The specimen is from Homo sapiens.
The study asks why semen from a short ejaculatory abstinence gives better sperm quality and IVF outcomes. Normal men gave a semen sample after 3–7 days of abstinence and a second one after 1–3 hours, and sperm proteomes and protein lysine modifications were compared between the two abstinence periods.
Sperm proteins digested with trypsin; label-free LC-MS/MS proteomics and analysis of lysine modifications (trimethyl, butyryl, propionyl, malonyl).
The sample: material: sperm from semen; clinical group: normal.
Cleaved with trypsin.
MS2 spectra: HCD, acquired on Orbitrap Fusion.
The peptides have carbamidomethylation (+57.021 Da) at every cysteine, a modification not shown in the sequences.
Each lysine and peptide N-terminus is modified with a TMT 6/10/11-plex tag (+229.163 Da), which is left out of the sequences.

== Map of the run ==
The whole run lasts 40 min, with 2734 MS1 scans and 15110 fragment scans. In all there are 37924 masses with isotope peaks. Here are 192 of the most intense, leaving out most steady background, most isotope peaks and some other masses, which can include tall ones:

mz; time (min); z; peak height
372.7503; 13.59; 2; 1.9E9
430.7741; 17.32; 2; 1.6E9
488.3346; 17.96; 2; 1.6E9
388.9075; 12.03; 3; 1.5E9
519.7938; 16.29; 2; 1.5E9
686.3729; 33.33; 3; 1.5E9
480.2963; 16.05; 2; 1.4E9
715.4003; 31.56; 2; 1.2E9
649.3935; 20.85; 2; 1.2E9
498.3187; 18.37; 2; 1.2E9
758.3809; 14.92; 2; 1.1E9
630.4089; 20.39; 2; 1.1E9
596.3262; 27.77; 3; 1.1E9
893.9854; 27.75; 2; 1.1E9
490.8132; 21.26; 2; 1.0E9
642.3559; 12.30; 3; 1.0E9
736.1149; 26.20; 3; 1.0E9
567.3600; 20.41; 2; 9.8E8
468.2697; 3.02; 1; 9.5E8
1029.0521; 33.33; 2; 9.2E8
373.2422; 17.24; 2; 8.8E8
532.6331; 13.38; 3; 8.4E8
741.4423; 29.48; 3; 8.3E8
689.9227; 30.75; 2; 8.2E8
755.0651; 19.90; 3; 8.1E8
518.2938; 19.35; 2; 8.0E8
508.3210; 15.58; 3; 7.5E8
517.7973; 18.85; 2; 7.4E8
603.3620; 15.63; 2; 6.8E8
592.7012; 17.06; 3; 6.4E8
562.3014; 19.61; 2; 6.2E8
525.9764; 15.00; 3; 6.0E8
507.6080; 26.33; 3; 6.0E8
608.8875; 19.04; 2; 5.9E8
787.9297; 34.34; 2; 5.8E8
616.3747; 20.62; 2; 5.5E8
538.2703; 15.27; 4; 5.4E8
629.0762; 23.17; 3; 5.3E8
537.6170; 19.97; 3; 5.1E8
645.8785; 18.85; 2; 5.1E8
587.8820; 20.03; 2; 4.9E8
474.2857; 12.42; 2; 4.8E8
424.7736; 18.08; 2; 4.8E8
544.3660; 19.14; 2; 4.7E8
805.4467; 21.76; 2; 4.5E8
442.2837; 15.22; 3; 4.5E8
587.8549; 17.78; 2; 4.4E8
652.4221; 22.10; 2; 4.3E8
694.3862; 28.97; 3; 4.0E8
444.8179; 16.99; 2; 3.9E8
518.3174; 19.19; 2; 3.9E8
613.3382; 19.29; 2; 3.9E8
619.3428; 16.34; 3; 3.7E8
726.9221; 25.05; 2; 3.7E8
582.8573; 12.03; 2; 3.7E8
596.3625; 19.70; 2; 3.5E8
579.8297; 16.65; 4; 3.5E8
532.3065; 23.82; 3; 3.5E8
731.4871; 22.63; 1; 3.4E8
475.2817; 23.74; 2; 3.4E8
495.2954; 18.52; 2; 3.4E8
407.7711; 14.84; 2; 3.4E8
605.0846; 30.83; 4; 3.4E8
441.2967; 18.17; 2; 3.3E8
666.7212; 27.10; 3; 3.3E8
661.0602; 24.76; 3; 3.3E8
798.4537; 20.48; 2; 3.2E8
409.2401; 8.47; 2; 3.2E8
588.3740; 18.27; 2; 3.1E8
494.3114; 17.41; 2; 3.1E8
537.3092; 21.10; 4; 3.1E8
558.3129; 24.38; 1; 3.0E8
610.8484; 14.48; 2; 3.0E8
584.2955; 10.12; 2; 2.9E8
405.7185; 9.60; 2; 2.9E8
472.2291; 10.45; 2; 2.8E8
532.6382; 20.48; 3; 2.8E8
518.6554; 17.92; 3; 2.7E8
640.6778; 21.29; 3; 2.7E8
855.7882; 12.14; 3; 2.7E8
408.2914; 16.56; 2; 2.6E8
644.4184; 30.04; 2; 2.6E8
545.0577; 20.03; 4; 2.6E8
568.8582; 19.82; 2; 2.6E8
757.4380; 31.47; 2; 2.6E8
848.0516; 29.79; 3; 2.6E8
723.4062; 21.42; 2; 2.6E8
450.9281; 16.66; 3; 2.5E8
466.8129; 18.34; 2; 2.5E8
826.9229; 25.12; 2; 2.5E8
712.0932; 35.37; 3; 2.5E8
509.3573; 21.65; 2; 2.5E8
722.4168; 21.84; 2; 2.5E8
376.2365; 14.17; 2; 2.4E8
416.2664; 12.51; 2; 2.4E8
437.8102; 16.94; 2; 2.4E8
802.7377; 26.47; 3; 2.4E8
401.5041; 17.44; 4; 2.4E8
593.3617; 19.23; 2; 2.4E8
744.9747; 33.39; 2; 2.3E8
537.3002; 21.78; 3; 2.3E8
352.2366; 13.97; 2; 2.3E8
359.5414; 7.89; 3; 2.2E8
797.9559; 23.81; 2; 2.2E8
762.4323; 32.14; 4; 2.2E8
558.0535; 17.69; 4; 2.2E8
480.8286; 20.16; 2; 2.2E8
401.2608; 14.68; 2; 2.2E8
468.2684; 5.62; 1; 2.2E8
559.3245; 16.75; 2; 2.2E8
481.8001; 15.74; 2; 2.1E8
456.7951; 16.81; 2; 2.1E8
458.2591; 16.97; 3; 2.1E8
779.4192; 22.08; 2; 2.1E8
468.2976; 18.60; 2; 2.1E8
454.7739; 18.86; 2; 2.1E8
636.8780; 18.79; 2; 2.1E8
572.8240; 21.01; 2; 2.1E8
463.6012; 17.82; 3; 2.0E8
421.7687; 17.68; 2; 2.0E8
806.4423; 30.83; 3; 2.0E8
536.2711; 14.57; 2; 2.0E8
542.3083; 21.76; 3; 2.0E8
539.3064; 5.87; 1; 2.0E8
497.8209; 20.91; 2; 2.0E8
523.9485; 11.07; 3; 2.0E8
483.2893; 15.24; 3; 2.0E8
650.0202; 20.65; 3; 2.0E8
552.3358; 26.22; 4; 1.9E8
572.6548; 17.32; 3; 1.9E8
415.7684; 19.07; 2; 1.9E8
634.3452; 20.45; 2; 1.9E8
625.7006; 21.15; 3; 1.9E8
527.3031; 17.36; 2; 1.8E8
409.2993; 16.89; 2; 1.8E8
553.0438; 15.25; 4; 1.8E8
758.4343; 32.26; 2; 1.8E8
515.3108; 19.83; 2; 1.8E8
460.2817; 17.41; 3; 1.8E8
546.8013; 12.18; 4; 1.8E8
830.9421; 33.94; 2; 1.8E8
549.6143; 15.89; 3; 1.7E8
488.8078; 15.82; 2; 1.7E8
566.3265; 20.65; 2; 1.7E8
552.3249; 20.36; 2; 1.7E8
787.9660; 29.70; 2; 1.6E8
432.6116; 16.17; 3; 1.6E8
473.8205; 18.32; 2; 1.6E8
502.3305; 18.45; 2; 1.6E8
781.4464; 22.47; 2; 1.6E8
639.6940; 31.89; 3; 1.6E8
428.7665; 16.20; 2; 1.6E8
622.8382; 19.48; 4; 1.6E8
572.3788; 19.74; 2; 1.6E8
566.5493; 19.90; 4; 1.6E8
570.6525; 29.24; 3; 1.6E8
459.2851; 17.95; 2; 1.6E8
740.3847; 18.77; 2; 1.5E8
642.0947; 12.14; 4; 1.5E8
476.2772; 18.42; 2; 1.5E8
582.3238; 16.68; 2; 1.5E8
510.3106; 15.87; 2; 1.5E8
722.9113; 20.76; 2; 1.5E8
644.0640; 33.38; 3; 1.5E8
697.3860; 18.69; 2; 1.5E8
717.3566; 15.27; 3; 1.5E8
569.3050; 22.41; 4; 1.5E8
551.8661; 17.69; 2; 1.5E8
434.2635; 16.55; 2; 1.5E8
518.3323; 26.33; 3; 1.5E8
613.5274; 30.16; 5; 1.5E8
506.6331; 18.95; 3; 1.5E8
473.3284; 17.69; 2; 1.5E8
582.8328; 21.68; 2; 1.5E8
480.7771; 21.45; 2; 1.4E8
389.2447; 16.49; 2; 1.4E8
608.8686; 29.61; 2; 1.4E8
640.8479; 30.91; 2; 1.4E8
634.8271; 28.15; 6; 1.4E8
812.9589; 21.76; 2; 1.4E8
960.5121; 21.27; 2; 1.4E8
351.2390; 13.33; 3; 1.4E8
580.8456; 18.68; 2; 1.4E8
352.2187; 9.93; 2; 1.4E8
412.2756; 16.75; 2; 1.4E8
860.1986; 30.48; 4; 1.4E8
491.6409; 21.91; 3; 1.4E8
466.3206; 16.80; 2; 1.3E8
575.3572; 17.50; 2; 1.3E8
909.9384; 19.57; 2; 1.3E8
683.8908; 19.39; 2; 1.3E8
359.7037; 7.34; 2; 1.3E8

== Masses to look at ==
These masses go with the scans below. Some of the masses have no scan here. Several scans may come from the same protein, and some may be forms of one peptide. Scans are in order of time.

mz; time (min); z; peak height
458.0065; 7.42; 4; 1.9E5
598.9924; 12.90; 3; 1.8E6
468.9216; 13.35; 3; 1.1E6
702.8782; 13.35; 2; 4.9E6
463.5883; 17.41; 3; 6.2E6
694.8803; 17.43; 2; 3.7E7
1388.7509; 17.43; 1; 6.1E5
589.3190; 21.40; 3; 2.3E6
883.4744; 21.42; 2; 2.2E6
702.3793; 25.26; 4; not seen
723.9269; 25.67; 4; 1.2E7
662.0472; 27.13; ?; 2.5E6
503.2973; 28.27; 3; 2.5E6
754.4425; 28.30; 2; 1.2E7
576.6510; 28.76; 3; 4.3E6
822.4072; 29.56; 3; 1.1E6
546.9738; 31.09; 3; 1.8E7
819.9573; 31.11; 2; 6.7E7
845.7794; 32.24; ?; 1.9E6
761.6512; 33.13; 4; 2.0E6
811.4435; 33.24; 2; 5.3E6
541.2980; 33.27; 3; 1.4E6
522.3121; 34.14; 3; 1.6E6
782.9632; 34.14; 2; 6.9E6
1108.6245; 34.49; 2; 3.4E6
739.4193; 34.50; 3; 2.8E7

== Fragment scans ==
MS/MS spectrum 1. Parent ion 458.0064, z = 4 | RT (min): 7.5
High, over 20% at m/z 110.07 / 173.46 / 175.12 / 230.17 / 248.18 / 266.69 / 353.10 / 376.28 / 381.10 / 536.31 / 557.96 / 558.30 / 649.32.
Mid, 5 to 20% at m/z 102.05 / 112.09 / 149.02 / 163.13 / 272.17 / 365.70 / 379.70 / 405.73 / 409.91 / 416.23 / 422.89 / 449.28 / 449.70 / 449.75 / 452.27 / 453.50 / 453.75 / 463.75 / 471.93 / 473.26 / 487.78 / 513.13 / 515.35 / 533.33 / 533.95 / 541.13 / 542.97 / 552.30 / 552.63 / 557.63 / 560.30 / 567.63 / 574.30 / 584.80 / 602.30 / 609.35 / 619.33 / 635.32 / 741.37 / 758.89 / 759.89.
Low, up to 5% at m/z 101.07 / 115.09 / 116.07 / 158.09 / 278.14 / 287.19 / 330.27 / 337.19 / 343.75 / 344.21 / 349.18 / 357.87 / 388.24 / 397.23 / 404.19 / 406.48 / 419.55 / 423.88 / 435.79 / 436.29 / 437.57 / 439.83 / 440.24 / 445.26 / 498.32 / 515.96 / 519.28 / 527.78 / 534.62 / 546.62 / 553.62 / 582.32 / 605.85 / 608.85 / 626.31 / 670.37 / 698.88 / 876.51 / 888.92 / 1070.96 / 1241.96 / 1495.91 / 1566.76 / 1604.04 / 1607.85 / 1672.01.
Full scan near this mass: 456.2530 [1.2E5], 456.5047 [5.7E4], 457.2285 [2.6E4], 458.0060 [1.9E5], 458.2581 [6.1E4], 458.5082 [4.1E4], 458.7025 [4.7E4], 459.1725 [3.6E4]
What each peak is:
175.12	y1+
266.69	y2++
388.24	y4++
452.27	y5++
487.78	y6++
536.31	y7++
357.87	y7+++
409.91	y8+++
471.93	y10+++
287.19	b1+
416.23	b2+
473.26	b3+
602.30	b4+
379.70	b5++
463.75	b7++
527.78	b8++
584.80	b9++
649.32	b10++
552.30	b11+++
158.09	y1-NH3+
515.35	y2-NH3+
605.85	y8-NH3++
670.37	y9-NH3++
698.88	y10-NH3++
741.37	b5-NH3+
445.26	a3+
574.30	a4+
453.50	precursor-H2O++++
453.75	precursor-NH3++++
101.07	immonium Q
102.05	immonium E
112.09	immonium R-NH3
230.17	cleaved tag
552.63	b11+++ M+1
Assignment: GEGERPAQNEKR, probability 0.99
Protein: Heterogeneous nuclear ribonucleoprotein M (HNRNPM, P52272)

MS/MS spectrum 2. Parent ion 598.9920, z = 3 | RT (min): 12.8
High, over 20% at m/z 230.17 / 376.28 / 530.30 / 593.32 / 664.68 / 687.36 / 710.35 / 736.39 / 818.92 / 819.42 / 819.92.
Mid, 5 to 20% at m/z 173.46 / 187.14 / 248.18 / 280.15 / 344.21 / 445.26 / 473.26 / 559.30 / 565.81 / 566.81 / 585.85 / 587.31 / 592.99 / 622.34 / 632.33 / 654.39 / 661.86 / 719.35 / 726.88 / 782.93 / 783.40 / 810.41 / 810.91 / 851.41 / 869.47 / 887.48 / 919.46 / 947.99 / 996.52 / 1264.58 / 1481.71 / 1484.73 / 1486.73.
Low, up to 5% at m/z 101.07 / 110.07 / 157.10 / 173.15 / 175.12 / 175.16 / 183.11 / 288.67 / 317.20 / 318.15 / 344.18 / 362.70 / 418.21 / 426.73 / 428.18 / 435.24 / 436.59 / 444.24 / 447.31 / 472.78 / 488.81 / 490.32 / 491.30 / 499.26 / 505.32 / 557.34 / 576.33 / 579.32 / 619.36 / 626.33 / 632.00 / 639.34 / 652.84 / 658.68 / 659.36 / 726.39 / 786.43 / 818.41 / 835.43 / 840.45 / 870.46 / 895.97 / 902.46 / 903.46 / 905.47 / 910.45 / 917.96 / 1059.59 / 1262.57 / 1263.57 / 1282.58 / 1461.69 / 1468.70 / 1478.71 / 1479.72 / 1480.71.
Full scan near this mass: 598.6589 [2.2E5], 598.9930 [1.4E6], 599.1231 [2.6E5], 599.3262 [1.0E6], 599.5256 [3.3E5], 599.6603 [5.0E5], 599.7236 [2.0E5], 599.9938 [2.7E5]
What each peak is:
376.28	y1+
491.30	y2+
622.34	y3+
736.39	y4+
851.41	y5+
661.86	y7++
726.39	y8++
344.21	b1+
473.26	b2+
472.78	b4++
1059.59	b5+
530.30	b5++
587.31	b6++
652.84	b7++
710.35	b8++
719.35	y4-NH3+
445.26	a2+
559.30	a3+
592.99	precursor-H2O+++
593.32	precursor-NH3+++
230.17	cleaved tag
726.88	y8++ M+1
Assignment: NENKDNMDK, probability 0.99
Protein: Heat shock 70 kDa protein 4L (HSPA4L, O95757)

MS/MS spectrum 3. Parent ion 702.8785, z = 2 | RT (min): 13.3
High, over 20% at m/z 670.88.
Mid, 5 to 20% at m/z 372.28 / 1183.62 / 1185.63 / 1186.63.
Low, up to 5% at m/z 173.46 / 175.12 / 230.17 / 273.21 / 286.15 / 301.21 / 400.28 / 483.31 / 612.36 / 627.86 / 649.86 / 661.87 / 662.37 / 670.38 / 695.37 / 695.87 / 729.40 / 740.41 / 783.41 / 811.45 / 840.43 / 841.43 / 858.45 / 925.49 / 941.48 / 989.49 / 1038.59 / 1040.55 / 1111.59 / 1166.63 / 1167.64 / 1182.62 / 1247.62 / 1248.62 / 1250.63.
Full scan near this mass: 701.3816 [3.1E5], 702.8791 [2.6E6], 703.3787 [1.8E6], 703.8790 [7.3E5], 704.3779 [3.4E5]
What each peak is:
175.12	y1+
729.40	y6+
858.45	y7+
301.21	b1+
400.28	b2+
989.49	b7+
286.15	y2-NH3+
840.43	y7-H2O+
941.48	y8-CH4SO+
1040.55	y9-CH4SO+
483.31	b3-CH4SO+
612.36	b4-CH4SO+
740.41	b5-CH4SO+
811.45	b6-CH4SO+
925.49	b7-CH4SO+
273.21	a1+
372.28	a2+
670.88	precursor-CH4SO++
230.17	cleaved tag
Assignment: AVM(ox)EQANLQR, probability 0.99
Protein: Heat shock 70 kDa protein 4L (HSPA4L, O95757)

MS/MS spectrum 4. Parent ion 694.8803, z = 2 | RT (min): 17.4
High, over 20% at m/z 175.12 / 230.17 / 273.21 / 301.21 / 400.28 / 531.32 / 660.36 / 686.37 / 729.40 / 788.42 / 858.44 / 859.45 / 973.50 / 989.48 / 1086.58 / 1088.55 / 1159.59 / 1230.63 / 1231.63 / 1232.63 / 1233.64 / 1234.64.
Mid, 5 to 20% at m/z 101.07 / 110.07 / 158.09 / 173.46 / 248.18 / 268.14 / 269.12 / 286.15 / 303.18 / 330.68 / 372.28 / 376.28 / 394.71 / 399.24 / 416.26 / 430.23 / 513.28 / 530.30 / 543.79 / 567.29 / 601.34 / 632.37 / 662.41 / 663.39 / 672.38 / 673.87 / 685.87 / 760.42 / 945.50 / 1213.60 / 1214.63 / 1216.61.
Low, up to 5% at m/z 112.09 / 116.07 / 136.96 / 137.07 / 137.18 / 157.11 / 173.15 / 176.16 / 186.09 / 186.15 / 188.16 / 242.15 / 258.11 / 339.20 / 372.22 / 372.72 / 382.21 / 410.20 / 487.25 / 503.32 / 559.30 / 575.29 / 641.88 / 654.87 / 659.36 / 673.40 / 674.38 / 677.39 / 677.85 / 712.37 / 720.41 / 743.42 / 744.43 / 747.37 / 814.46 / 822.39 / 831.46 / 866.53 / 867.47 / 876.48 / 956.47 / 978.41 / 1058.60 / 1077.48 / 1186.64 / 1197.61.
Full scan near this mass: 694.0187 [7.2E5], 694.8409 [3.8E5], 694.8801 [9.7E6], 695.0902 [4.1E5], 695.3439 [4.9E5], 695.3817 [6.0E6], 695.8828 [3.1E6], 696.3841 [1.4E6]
Relative to scan 3, the neutral mass is about 16.00 Da lighter. The peaks in common include that scan's b1+, b2+, y1+, y6+ and y7+. Moved by the same mass: that scan's b7+ to 973.50.
What each peak is:
175.12	y1+
303.18	y2+
416.26	y3+
530.30	y4+
601.34	y5+
729.40	y6+
858.44	y7+
989.48	y8+
1088.55	y9+
301.21	b1+
400.28	b2+
531.32	b3+
660.36	b4+
788.42	b5+
859.45	b6+
973.50	b7+
1086.58	b8+
157.11	y1-H2O+
158.09	y1-NH3+
286.15	y2-NH3+
399.24	y3-NH3+
513.28	y4-NH3+
712.37	y6-NH3+
956.47	b7-NH3+
1197.61	b9-NH3+
273.21	a1+
372.28	a2+
503.32	a3+
632.37	a4+
760.42	a5+
831.46	a6+
945.50	a7+
685.87	precursor-H2O++
686.37	precursor-NH3++
186.09	AN internal
242.15	LQ internal
258.11	EQ internal
101.07	immonium Q
112.09	immonium R-NH3
230.17	cleaved tag
Assignment: AVMEQANLQR, probability 0.99
Protein: Heat shock 70 kDa protein 4L (HSPA4L, O95757)

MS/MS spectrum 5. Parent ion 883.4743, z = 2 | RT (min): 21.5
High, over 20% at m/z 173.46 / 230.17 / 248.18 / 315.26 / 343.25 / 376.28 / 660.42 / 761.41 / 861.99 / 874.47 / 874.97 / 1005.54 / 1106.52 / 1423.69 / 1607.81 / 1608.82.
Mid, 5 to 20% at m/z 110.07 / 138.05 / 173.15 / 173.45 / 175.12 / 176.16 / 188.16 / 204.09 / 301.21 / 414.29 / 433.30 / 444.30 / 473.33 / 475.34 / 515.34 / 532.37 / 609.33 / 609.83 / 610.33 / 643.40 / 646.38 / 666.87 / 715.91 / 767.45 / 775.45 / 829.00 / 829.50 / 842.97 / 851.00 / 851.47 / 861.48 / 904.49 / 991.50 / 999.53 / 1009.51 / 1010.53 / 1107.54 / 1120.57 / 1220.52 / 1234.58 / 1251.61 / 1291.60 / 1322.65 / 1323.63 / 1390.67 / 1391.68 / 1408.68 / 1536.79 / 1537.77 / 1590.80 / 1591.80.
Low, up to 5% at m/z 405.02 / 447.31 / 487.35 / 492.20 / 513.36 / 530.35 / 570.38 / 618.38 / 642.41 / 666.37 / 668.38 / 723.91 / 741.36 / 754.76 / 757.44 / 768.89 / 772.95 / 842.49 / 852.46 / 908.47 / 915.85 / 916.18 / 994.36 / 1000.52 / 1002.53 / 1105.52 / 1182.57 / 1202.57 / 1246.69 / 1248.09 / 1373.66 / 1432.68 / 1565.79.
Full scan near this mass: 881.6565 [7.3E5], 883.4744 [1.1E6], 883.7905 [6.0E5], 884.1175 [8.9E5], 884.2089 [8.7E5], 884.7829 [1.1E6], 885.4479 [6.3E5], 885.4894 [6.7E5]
What each peak is:
376.28	y1+
475.34	y2+
532.37	y3+
660.42	y4+
775.45	y5+
904.49	y6+
1005.54	y7+
1120.57	y8+
1251.61	y9+
1322.65	y10+
1423.69	y11+
343.25	b1+
444.30	b2+
515.34	b3+
646.38	b4+
761.41	b5+
991.50	b7+
1106.52	b8+
1234.58	b9+
1291.60	b10+
1390.67	b11+
642.41	y4-H2O+
643.40	y4-NH3+
757.44	y5-H2O+
1373.66	b11-NH3+
315.26	a1+
487.35	a3+
618.38	a4+
874.47	precursor-H2O++
230.17	cleaved tag
874.97	precursor-H2O++ M+1
1391.68	b11+ M+1
Assignment: ITAMDTEDQGVK, probability 0.99
Protein: Ran-binding protein 3 (RANBP3, Q9H6Z4)

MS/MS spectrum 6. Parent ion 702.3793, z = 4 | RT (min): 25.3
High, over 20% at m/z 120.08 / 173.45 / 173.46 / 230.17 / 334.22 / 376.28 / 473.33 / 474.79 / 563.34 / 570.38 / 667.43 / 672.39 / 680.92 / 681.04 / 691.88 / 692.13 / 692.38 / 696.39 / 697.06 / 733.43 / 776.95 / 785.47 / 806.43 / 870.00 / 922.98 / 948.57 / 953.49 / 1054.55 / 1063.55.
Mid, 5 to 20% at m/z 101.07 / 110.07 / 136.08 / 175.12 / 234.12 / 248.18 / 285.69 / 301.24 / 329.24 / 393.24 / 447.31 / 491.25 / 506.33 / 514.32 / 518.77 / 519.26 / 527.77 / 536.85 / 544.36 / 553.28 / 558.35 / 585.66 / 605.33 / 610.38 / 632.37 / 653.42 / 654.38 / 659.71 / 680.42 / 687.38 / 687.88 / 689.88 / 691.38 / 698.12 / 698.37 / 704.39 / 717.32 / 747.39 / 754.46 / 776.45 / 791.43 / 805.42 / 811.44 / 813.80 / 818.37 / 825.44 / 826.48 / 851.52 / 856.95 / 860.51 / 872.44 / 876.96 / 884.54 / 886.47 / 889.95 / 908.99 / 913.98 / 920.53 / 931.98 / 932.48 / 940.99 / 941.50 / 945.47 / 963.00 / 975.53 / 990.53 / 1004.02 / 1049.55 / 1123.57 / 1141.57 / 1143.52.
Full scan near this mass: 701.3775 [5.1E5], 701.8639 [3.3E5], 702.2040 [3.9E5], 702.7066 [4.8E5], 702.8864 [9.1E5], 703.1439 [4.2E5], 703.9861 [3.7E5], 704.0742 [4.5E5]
What each peak is: no assignments
Assignment: unknown

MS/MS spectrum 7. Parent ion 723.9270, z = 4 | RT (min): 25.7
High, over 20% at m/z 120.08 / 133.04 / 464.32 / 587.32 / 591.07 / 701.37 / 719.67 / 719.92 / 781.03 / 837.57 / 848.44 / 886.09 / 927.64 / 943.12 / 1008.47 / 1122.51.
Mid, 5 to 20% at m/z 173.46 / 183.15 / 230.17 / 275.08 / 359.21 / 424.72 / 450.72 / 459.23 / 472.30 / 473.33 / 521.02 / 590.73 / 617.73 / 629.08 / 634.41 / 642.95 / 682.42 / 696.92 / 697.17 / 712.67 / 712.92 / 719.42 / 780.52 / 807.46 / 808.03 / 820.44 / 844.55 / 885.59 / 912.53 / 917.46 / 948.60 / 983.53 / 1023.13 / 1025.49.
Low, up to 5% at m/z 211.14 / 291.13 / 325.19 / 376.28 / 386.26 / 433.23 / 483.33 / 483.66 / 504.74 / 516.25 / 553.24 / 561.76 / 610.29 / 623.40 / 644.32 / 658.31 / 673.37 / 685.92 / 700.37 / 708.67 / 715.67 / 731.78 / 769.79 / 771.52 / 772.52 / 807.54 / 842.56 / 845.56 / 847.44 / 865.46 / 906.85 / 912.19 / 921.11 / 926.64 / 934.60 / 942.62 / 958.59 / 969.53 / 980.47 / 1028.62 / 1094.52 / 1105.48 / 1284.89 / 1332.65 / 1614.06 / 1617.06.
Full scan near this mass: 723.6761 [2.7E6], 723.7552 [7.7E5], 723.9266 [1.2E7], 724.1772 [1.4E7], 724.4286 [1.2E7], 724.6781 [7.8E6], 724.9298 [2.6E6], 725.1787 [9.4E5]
What each peak is:
376.28	y1+
473.33	y2+
927.64	y4+
464.32	y4++
1284.89	y5+
642.95	y5++
483.33	y6+++
781.03	y7++
521.02	y7+++
837.57	y8++
886.09	y9++
591.07	y9+++
943.12	y10++
629.08	y10+++
1023.13	y11++
682.42	y11+++
359.21	b1+
472.30	b2+
587.32	b3+
701.37	b4+
848.44	b5+
1008.47	b6+
1122.51	b7+
1332.65	b9+
983.53	b12++
807.46	b14+++
772.52	y7-NH3++
934.60	y10-NH3++
1105.48	b7-NH3+
673.37	a4+
820.44	a5+
980.47	a6+
1094.52	a7+
719.42	precursor-H2O++++
719.67	precursor-NH3++++
183.15	PI-CO internal
211.14	PI internal
275.08	CN internal
325.19	NPI internal
634.41	IYK internal
844.55	PIIYK internal
120.08	immonium F
133.04	immonium C(cam)
230.17	cleaved tag
483.66	y6+++ M+1
719.92	precursor-NH3++++ M+1
Assignment: ELDNFCNPIIYKPKPK, probability 0.99
Protein: Heat shock 70 kDa protein 4L (HSPA4L, O95757)

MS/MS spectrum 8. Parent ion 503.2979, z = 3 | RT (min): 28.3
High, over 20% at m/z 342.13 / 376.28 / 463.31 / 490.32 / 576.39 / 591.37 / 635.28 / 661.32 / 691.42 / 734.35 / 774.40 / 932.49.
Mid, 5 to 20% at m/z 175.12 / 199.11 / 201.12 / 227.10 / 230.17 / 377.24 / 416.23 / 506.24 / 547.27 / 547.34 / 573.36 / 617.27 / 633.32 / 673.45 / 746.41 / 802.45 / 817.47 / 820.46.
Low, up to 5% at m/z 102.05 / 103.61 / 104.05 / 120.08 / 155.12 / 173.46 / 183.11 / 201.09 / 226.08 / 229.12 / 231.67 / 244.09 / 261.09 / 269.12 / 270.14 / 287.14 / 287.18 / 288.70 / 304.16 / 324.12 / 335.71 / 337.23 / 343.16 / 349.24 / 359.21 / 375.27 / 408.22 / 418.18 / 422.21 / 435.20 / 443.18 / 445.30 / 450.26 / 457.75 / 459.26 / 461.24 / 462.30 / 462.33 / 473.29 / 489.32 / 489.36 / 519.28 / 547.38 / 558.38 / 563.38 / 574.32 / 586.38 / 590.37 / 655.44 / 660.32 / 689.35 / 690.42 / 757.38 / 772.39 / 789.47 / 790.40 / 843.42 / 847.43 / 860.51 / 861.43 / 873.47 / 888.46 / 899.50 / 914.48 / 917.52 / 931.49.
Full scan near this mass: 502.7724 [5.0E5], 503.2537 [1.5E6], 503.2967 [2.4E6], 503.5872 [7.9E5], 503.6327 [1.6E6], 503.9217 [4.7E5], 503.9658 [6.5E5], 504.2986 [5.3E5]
What each peak is:
376.28	y1+
463.31	y2+
576.39	y3+
288.70	y3++
691.42	y4+
820.46	y5+
917.52	y6+
459.26	y6++
377.24	b1+
490.32	b2+
591.37	b3+
817.47	b5+
932.49	b6+
445.30	y2-H2O+
558.38	y3-H2O+
802.45	y5-H2O+
899.50	y6-H2O+
450.26	y6-H2O++
573.36	b3-H2O+
914.48	b6-H2O+
349.24	a1+
462.33	a2+
563.38	a3+
789.47	a5+
183.11	LS-H2O internal
199.11	TP internal
201.12	LS internal
227.10	PE internal
229.12	DL internal
324.12	PED-H2O internal
342.13	PED internal
443.18	TPED internal
102.05	immonium E
120.08	immonium F
230.17	cleaved tag
Assignment: FITPEDLSK, probability 0.99
Protein: Heat shock 70 kDa protein 4L (HSPA4L, O95757)
Likely also present: EGMNIVEAMER (3+), giving y1+ 175.12, y2+ 304.16, b2+ 416.23, y3+ 435.20, y4+ 506.24, b3+ 547.27, y5+ 635.28, b4+ 661.32, y6+ 734.35, b5+ 774.40, y7+ 847.43, b6+ 873.47

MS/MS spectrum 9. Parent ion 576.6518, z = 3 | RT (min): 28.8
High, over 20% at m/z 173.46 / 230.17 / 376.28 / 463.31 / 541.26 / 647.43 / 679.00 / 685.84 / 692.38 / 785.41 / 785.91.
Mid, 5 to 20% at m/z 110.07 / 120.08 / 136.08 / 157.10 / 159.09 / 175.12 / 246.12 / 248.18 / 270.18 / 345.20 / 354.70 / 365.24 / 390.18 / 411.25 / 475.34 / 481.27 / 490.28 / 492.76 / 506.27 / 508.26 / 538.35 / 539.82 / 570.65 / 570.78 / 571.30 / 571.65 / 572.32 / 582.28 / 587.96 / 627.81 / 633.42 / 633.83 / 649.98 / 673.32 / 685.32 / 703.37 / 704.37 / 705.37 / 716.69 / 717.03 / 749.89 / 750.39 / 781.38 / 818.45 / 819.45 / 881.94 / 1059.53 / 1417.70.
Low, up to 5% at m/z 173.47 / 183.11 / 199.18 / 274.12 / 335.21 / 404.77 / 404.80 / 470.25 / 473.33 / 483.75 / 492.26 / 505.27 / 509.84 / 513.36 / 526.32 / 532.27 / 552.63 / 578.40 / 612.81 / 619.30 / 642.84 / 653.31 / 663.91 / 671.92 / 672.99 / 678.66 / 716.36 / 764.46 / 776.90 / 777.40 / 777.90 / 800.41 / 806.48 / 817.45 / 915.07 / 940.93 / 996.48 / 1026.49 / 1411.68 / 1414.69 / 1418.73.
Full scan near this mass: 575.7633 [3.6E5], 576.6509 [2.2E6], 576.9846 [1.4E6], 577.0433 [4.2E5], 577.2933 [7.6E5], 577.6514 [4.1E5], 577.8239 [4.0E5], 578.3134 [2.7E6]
What each peak is:
376.28	y1+
463.31	y2+
647.43	y4+
642.84	y9++
692.38	y10++
345.20	b1+
572.32	b3+
703.37	b4+
570.65	precursor-H2O+++
230.17	cleaved tag
Assignment: DVQMLQDAISK with a sodium ion in place of a proton (+21.982 Da); the site is not settled, probability 0.40
Protein: Hsp90 co-chaperone Cdc37 (CDC37, Q16543), if the peptide is right

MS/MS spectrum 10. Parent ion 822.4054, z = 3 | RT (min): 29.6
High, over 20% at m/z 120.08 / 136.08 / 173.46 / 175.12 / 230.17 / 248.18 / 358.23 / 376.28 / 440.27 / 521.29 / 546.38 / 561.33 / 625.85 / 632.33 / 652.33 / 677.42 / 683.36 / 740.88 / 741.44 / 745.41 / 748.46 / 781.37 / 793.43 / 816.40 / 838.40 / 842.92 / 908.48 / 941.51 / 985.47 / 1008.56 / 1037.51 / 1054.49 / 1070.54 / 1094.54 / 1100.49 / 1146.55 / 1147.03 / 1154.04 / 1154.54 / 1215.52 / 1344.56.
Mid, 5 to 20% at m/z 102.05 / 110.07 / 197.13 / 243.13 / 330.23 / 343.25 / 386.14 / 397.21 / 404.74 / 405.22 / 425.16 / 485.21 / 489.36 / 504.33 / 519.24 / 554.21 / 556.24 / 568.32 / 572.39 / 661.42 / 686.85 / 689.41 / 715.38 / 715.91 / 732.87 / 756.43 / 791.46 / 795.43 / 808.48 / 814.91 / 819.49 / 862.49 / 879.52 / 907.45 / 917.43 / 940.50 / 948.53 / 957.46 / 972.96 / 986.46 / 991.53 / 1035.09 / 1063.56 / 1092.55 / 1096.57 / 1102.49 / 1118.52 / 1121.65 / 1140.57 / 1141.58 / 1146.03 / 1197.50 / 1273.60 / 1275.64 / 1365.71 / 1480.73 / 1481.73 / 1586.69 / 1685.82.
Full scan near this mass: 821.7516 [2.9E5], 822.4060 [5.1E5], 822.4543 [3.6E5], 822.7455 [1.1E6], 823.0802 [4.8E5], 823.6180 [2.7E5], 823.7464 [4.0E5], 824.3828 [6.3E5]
What each peak is:
175.12	y1+
661.42	y3+
808.48	y4+
404.74	y4++
879.52	y5+
440.27	y5++
1008.56	y6+
1121.65	y7+
561.33	y7++
625.85	y8++
1365.71	y9+
683.36	y9++
1480.73	y10+
740.88	y10++
842.92	y12++
907.45	y13++
972.96	y14++
1054.49	y15++
358.23	b1+
521.29	b2+
652.33	b3+
781.37	b4+
838.40	b5+
985.47	b6+
1100.49	b7+
1215.52	b8+
1344.56	b9+
1586.69	b11+
1146.03	b15++
791.46	y4-NH3+
862.49	y5-NH3+
991.53	y6-NH3+
1197.50	b8-H2O+
330.23	a1+
957.46	a6+
816.40	precursor-H2O+++
243.13	EL internal
102.05	immonium E
120.08	immonium F
136.08	immonium Y
230.17	cleaved tag
1481.73	y10+ M+1
Assignment: QYMEGFN(deam)DELEAFKER, probability 0.99
Protein: Hsp90 co-chaperone Cdc37 (CDC37, Q16543)

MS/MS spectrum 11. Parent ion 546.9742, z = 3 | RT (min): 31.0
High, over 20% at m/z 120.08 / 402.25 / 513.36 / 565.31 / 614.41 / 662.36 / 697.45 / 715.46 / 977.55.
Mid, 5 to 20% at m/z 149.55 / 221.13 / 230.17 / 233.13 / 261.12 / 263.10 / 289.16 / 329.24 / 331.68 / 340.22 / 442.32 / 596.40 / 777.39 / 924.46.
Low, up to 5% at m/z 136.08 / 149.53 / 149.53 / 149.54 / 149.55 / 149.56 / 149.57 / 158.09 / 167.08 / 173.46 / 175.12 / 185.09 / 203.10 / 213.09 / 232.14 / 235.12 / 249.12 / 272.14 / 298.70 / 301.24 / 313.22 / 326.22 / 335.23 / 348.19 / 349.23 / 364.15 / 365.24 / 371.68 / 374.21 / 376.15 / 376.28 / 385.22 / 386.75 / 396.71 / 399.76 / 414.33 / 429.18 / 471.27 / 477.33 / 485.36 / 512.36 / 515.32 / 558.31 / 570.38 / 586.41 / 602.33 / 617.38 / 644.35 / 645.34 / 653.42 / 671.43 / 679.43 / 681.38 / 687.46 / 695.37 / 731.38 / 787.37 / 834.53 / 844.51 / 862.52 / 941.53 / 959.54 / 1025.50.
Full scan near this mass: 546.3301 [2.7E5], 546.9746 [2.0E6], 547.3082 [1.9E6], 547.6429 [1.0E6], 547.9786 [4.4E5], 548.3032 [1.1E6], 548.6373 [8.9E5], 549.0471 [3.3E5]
What each peak is:
175.12	y1+
232.14	y2+
289.16	y3+
402.25	y4+
565.31	y5+
662.36	y6+
331.68	y6++
777.39	y7+
924.46	y8+
1025.50	y9+
329.24	b1+
442.32	b2+
513.36	b3+
614.41	b4+
715.46	b5+
862.52	b6+
977.55	b7+
158.09	y1-NH3+
272.14	y3-NH3+
385.22	y4-NH3+
645.34	y6-NH3+
596.40	b4-H2O+
697.45	b5-H2O+
844.51	b6-H2O+
959.54	b7-H2O+
301.24	a1+
414.33	a2+
485.36	a3+
586.41	a4+
687.46	a5+
834.53	a6+
185.09	DP-CO internal
203.10	TT internal
213.09	DP internal
221.13	TF-CO internal
233.13	PY-CO internal
249.12	TF internal
261.12	PY internal
263.10	FD internal
364.15	TFD internal
374.21	PYL internal
376.15	DPY internal
120.08	immonium F
136.08	immonium Y
230.17	cleaved tag
Assignment: VLATTFDPYLGGR, probability 0.99
Protein: Heat shock 70 kDa protein 4L (HSPA4L, O95757)

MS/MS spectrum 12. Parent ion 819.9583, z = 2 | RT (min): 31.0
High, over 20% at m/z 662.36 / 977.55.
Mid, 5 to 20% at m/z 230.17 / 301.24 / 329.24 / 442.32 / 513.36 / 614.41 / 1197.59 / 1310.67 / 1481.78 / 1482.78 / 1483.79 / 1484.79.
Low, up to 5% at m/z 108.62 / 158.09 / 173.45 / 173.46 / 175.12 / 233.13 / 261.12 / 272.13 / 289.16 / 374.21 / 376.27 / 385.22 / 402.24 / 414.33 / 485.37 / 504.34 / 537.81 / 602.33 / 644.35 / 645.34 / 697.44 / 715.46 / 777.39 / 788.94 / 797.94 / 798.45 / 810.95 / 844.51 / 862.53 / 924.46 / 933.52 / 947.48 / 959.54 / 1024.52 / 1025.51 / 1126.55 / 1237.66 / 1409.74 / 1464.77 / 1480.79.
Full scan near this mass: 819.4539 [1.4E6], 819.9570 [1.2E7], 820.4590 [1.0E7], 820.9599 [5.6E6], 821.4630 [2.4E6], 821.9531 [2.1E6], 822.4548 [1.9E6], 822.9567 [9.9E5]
Same neutral mass as scan 11, at another charge and at about the same time. Shared peaks include scan 11's b7+, y1+, y3+, y4+, y6+, y7+, y8+ and y9+.
What each peak is:
175.12	y1+
289.16	y3+
402.24	y4+
662.36	y6+
777.39	y7+
924.46	y8+
1025.51	y9+
1126.55	y10+
1197.59	y11+
1310.67	y12+
329.24	b1+
442.32	b2+
513.36	b3+
614.41	b4+
715.46	b5+
862.53	b6+
977.55	b7+
1237.66	b9+
158.09	y1-NH3+
272.13	y3-NH3+
385.22	y4-NH3+
645.34	y6-NH3+
697.44	b5-H2O+
844.51	b6-H2O+
959.54	b7-H2O+
301.24	a1+
414.33	a2+
485.37	a3+
810.95	precursor-H2O++
233.13	PY-CO internal
261.12	PY internal
374.21	PYL internal
230.17	cleaved tag
Assignment: VLATTFDPYLGGR, probability 0.99
Protein: Heat shock 70 kDa protein 4L (HSPA4L, O95757)

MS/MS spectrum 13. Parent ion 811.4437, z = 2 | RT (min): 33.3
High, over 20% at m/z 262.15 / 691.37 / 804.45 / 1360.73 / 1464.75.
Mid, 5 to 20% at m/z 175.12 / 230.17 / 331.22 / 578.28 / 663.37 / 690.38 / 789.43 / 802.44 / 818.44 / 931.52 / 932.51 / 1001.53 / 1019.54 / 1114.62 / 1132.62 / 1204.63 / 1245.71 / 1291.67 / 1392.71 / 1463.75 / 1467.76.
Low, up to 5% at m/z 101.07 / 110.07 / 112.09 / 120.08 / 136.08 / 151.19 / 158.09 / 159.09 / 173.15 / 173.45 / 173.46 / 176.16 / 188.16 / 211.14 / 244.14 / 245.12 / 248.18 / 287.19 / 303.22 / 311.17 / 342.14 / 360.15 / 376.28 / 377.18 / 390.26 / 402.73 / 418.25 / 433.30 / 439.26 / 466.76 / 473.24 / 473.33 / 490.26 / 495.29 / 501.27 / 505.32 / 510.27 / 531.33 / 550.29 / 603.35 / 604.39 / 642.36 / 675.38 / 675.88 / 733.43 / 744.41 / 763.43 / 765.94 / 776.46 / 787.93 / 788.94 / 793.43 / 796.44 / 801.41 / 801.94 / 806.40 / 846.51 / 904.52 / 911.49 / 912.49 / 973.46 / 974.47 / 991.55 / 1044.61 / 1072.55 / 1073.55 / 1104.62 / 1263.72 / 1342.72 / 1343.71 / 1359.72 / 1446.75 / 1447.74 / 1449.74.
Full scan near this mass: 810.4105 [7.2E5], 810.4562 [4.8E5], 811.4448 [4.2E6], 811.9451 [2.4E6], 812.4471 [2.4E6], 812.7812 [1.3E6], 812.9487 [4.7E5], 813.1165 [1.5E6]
What each peak is:
175.12	y1+
262.15	y2+
377.18	y3+
490.26	y4+
603.35	y5+
690.38	y6+
818.44	y7+
931.52	y8+
1044.61	y9+
1204.63	y10+
1291.67	y11+
331.22	b1+
418.25	b2+
578.28	b3+
691.37	b4+
804.45	b5+
932.51	b6+
1019.54	b7+
1132.62	b8+
1245.71	b9+
1360.73	b10+
158.09	y1-NH3+
244.14	y2-H2O+
245.12	y2-NH3+
360.15	y3-NH3+
473.24	y4-NH3+
801.41	y7-NH3+
1001.53	b7-H2O+
1114.62	b8-H2O+
1342.72	b10-H2O+
1343.71	b10-NH3+
303.22	a1+
390.26	a2+
550.29	a3+
663.37	a4+
904.52	a6+
991.55	a7+
1104.62	a8+
802.44	precursor-H2O++
101.07	immonium Q
112.09	immonium R-NH3
230.17	cleaved tag
Assignment: TSCIIQSILDSR, probability 0.99
Protein: Fucose-1-phosphate guanylyltransferase (FPGT, O14772)

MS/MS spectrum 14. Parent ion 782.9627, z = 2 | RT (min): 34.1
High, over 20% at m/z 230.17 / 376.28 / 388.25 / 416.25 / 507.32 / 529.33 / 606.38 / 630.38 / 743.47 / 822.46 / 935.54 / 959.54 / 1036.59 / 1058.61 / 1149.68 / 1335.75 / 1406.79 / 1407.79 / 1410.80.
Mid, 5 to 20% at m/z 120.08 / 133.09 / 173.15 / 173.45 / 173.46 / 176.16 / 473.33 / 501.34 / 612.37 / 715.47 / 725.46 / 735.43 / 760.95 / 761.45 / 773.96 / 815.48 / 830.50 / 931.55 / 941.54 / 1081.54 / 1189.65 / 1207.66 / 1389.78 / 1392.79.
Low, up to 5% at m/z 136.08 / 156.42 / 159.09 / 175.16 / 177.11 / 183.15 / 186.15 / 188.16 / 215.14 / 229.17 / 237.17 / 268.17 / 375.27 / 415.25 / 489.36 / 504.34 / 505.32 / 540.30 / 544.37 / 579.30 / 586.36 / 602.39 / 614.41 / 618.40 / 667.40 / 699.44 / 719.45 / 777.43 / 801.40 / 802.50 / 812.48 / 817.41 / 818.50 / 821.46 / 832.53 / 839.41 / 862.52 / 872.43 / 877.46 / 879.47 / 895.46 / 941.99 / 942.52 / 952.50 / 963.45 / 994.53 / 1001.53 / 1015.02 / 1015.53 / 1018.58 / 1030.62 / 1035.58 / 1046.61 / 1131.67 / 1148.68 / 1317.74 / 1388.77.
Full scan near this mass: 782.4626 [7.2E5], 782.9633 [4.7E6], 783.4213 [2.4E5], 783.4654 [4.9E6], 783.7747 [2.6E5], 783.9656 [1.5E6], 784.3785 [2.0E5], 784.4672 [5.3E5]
What each peak is:
376.28	y1+
507.32	y2+
606.38	y3+
735.43	y4+
822.46	y5+
935.54	y6+
1036.59	y7+
1149.68	y8+
416.25	b1+
529.33	b2+
630.38	b3+
743.47	b4+
830.50	b5+
959.54	b6+
1058.61	b7+
1189.65	b8+
1018.58	y7-H2O+
1131.67	y8-H2O+
612.37	b3-H2O+
725.46	b4-H2O+
812.48	b5-H2O+
941.54	b6-H2O+
388.25	a1+
501.34	a2+
602.39	a3+
715.47	a4+
802.50	a5+
931.55	a6+
1030.62	a7+
773.96	precursor-H2O++
215.14	LT internal
159.09	immonium W
230.17	cleaved tag
Assignment: WLTLSEVMK, probability 0.99
Protein: Rhophilin-2 (RHPN2, Q8IUC4)

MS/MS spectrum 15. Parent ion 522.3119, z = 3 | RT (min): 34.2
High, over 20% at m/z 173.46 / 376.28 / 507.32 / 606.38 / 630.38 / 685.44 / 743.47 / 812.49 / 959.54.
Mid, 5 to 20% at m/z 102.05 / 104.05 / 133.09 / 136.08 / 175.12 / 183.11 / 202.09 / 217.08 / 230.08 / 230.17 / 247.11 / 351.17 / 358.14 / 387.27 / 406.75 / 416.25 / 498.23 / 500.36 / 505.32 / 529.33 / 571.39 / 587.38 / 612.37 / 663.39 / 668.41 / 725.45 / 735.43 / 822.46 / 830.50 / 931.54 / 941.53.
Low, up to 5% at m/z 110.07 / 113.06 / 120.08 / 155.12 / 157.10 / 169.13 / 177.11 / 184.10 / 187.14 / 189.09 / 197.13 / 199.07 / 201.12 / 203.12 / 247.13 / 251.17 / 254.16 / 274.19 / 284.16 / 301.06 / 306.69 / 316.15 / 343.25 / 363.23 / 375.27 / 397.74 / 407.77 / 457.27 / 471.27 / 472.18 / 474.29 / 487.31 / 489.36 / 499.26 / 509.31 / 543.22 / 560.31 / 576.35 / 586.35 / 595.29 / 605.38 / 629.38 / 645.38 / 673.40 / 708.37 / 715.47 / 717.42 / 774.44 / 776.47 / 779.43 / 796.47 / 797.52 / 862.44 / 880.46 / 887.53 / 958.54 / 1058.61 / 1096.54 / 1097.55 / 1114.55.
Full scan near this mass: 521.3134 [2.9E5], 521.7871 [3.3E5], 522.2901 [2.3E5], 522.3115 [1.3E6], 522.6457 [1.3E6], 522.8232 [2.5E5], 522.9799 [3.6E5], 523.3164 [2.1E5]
The same neutral mass as scan 14, in a different charge state and at about the same time. Shared peaks include scan 14's b5+, b6+, b7+, y1+, y2+, y3+, y4+ and y5+.
What each peak is:
376.28	y1+
507.32	y2+
254.16	y2++
606.38	y3+
735.43	y4+
822.46	y5+
416.25	b1+
529.33	b2+
630.38	b3+
743.47	b4+
830.50	b5+
959.54	b6+
1058.61	b7+
717.42	y4-H2O+
612.37	b3-H2O+
725.45	b4-H2O+
812.49	b5-H2O+
941.53	b6-H2O+
715.47	a4+
931.54	a6+
183.11	LS-H2O internal
189.09	SE-CO internal
199.07	SE-H2O internal
201.12	LS internal
217.08	SE internal
316.15	SEV internal
102.05	immonium E
104.05	immonium M
230.17	cleaved tag
Assignment: WLTLSEVMK, probability 0.99
Protein: Rhophilin-2 (RHPN2, Q8IUC4)

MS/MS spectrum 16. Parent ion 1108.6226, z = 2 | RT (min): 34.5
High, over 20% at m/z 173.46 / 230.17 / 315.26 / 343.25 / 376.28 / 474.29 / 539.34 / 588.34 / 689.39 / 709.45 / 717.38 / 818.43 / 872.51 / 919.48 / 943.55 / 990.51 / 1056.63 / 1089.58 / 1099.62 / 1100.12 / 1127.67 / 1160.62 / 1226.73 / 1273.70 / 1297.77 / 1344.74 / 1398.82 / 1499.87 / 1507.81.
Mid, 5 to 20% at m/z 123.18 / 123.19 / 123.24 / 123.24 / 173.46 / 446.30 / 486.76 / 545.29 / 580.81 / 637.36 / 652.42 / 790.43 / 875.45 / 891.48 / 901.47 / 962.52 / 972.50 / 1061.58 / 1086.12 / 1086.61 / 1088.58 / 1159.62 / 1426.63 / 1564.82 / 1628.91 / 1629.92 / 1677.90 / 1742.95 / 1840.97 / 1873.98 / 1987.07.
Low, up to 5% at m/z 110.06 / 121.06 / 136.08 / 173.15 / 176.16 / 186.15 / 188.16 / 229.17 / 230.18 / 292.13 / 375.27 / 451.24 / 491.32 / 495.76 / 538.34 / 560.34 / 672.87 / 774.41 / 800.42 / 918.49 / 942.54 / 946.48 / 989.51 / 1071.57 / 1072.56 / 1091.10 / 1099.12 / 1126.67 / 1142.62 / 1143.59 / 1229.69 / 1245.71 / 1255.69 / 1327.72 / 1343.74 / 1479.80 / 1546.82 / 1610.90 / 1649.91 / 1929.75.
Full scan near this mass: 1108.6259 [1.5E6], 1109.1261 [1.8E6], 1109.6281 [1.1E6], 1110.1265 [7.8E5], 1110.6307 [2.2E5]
What each peak is:
376.28	y1+
539.34	y2+
652.42	y3+
709.45	y4+
872.51	y5+
943.55	y6+
1056.63	y7+
1127.67	y8+
1226.73	y9+
1297.77	y10+
1398.82	y11+
1499.87	y12+
1628.91	y13+
1742.95	y14+
1873.98	y15+
343.25	b1+
474.29	b2+
588.34	b3+
717.38	b4+
818.43	b5+
919.48	b6+
990.51	b7+
1089.58	b8+
1160.62	b9+
1273.70	b10+
1344.74	b11+
1507.81	b12+
1564.82	b13+
1677.90	b14+
1840.97	b15+
1610.90	y13-H2O+
800.42	b5-H2O+
901.47	b6-H2O+
972.50	b7-H2O+
1071.57	b8-H2O+
1072.56	b8-NH3+
1142.62	b9-H2O+
1143.59	b9-NH3+
1255.69	b10-H2O+
1327.72	b11-NH3+
1546.82	b13-H2O+
315.26	a1+
446.30	a2+
560.34	a3+
689.39	a4+
790.43	a5+
891.48	a6+
962.52	a7+
1061.58	a8+
1245.71	a10+
1479.80	a12+
1649.91	a14+
1099.62	precursor-H2O++
1100.12	precursor-NH3++
292.13	AYG internal
136.08	immonium Y
230.17	cleaved tag
1629.92	y13+ M+1
Assignment: LMNETTAVALAYGIYK, probability 0.99
Protein: Heat shock 70 kDa protein 4L (HSPA4L, O95757) (or a close relative)

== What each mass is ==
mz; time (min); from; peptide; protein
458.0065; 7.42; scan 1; GEGERPAQNEKR; HNRNPM
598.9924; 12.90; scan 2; NENKDNMDK; HSPA4L
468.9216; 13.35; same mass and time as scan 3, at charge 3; AVM(ox)EQANLQR; HSPA4L
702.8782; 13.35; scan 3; AVM(ox)EQANLQR; HSPA4L
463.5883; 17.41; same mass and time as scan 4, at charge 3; AVMEQANLQR; HSPA4L
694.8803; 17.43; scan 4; AVMEQANLQR; HSPA4L
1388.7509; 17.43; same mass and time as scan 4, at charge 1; AVMEQANLQR; HSPA4L
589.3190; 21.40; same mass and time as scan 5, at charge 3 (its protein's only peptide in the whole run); ITAMDTEDQGVK; RANBP3 (rests on one peptide)
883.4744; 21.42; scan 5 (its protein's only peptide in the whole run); ITAMDTEDQGVK; RANBP3 (rests on one peptide)
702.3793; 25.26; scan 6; unlabelled; -
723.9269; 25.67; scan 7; ELDNFCNPIIYKPKPK; HSPA4L
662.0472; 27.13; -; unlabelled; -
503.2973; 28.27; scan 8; FITPEDLSK; HSPA4L
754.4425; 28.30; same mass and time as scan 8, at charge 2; FITPEDLSK; HSPA4L
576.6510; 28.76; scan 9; DVQMLQDAISK with a sodium ion in place of a proton (+21.982 Da) (unlocalised) (only a guess); CDC37, if the peptide is right
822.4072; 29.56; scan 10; QYMEGFN(deam)DELEAFKER; CDC37
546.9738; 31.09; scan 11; VLATTFDPYLGGR; HSPA4L
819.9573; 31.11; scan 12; VLATTFDPYLGGR; HSPA4L
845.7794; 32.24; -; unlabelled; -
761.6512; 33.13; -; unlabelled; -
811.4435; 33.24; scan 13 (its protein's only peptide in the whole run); TSCIIQSILDSR; FPGT (rests on one peptide)
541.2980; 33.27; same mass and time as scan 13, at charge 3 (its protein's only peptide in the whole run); TSCIIQSILDSR; FPGT (rests on one peptide)
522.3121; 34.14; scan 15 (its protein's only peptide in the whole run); WLTLSEVMK; RHPN2 (rests on one peptide)
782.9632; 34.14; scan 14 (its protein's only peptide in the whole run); WLTLSEVMK; RHPN2 (rests on one peptide)
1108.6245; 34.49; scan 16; LMNETTAVALAYGIYK; HSPA4L (or a close relative)
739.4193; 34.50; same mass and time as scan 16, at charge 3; LMNETTAVALAYGIYK; HSPA4L (or a close relative)

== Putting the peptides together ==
- Scans 2, 3, 4, 7, 8, 11, 12 and 16: 6 peptides of Heat shock 70 kDa protein 4L (HSPA4L, O95757). These scans cover residues 170-185, 222-234, 323-332, 520-528, 642-650 and 777-792 of its 839 residues. 1 of the peptides could also come from a close relative.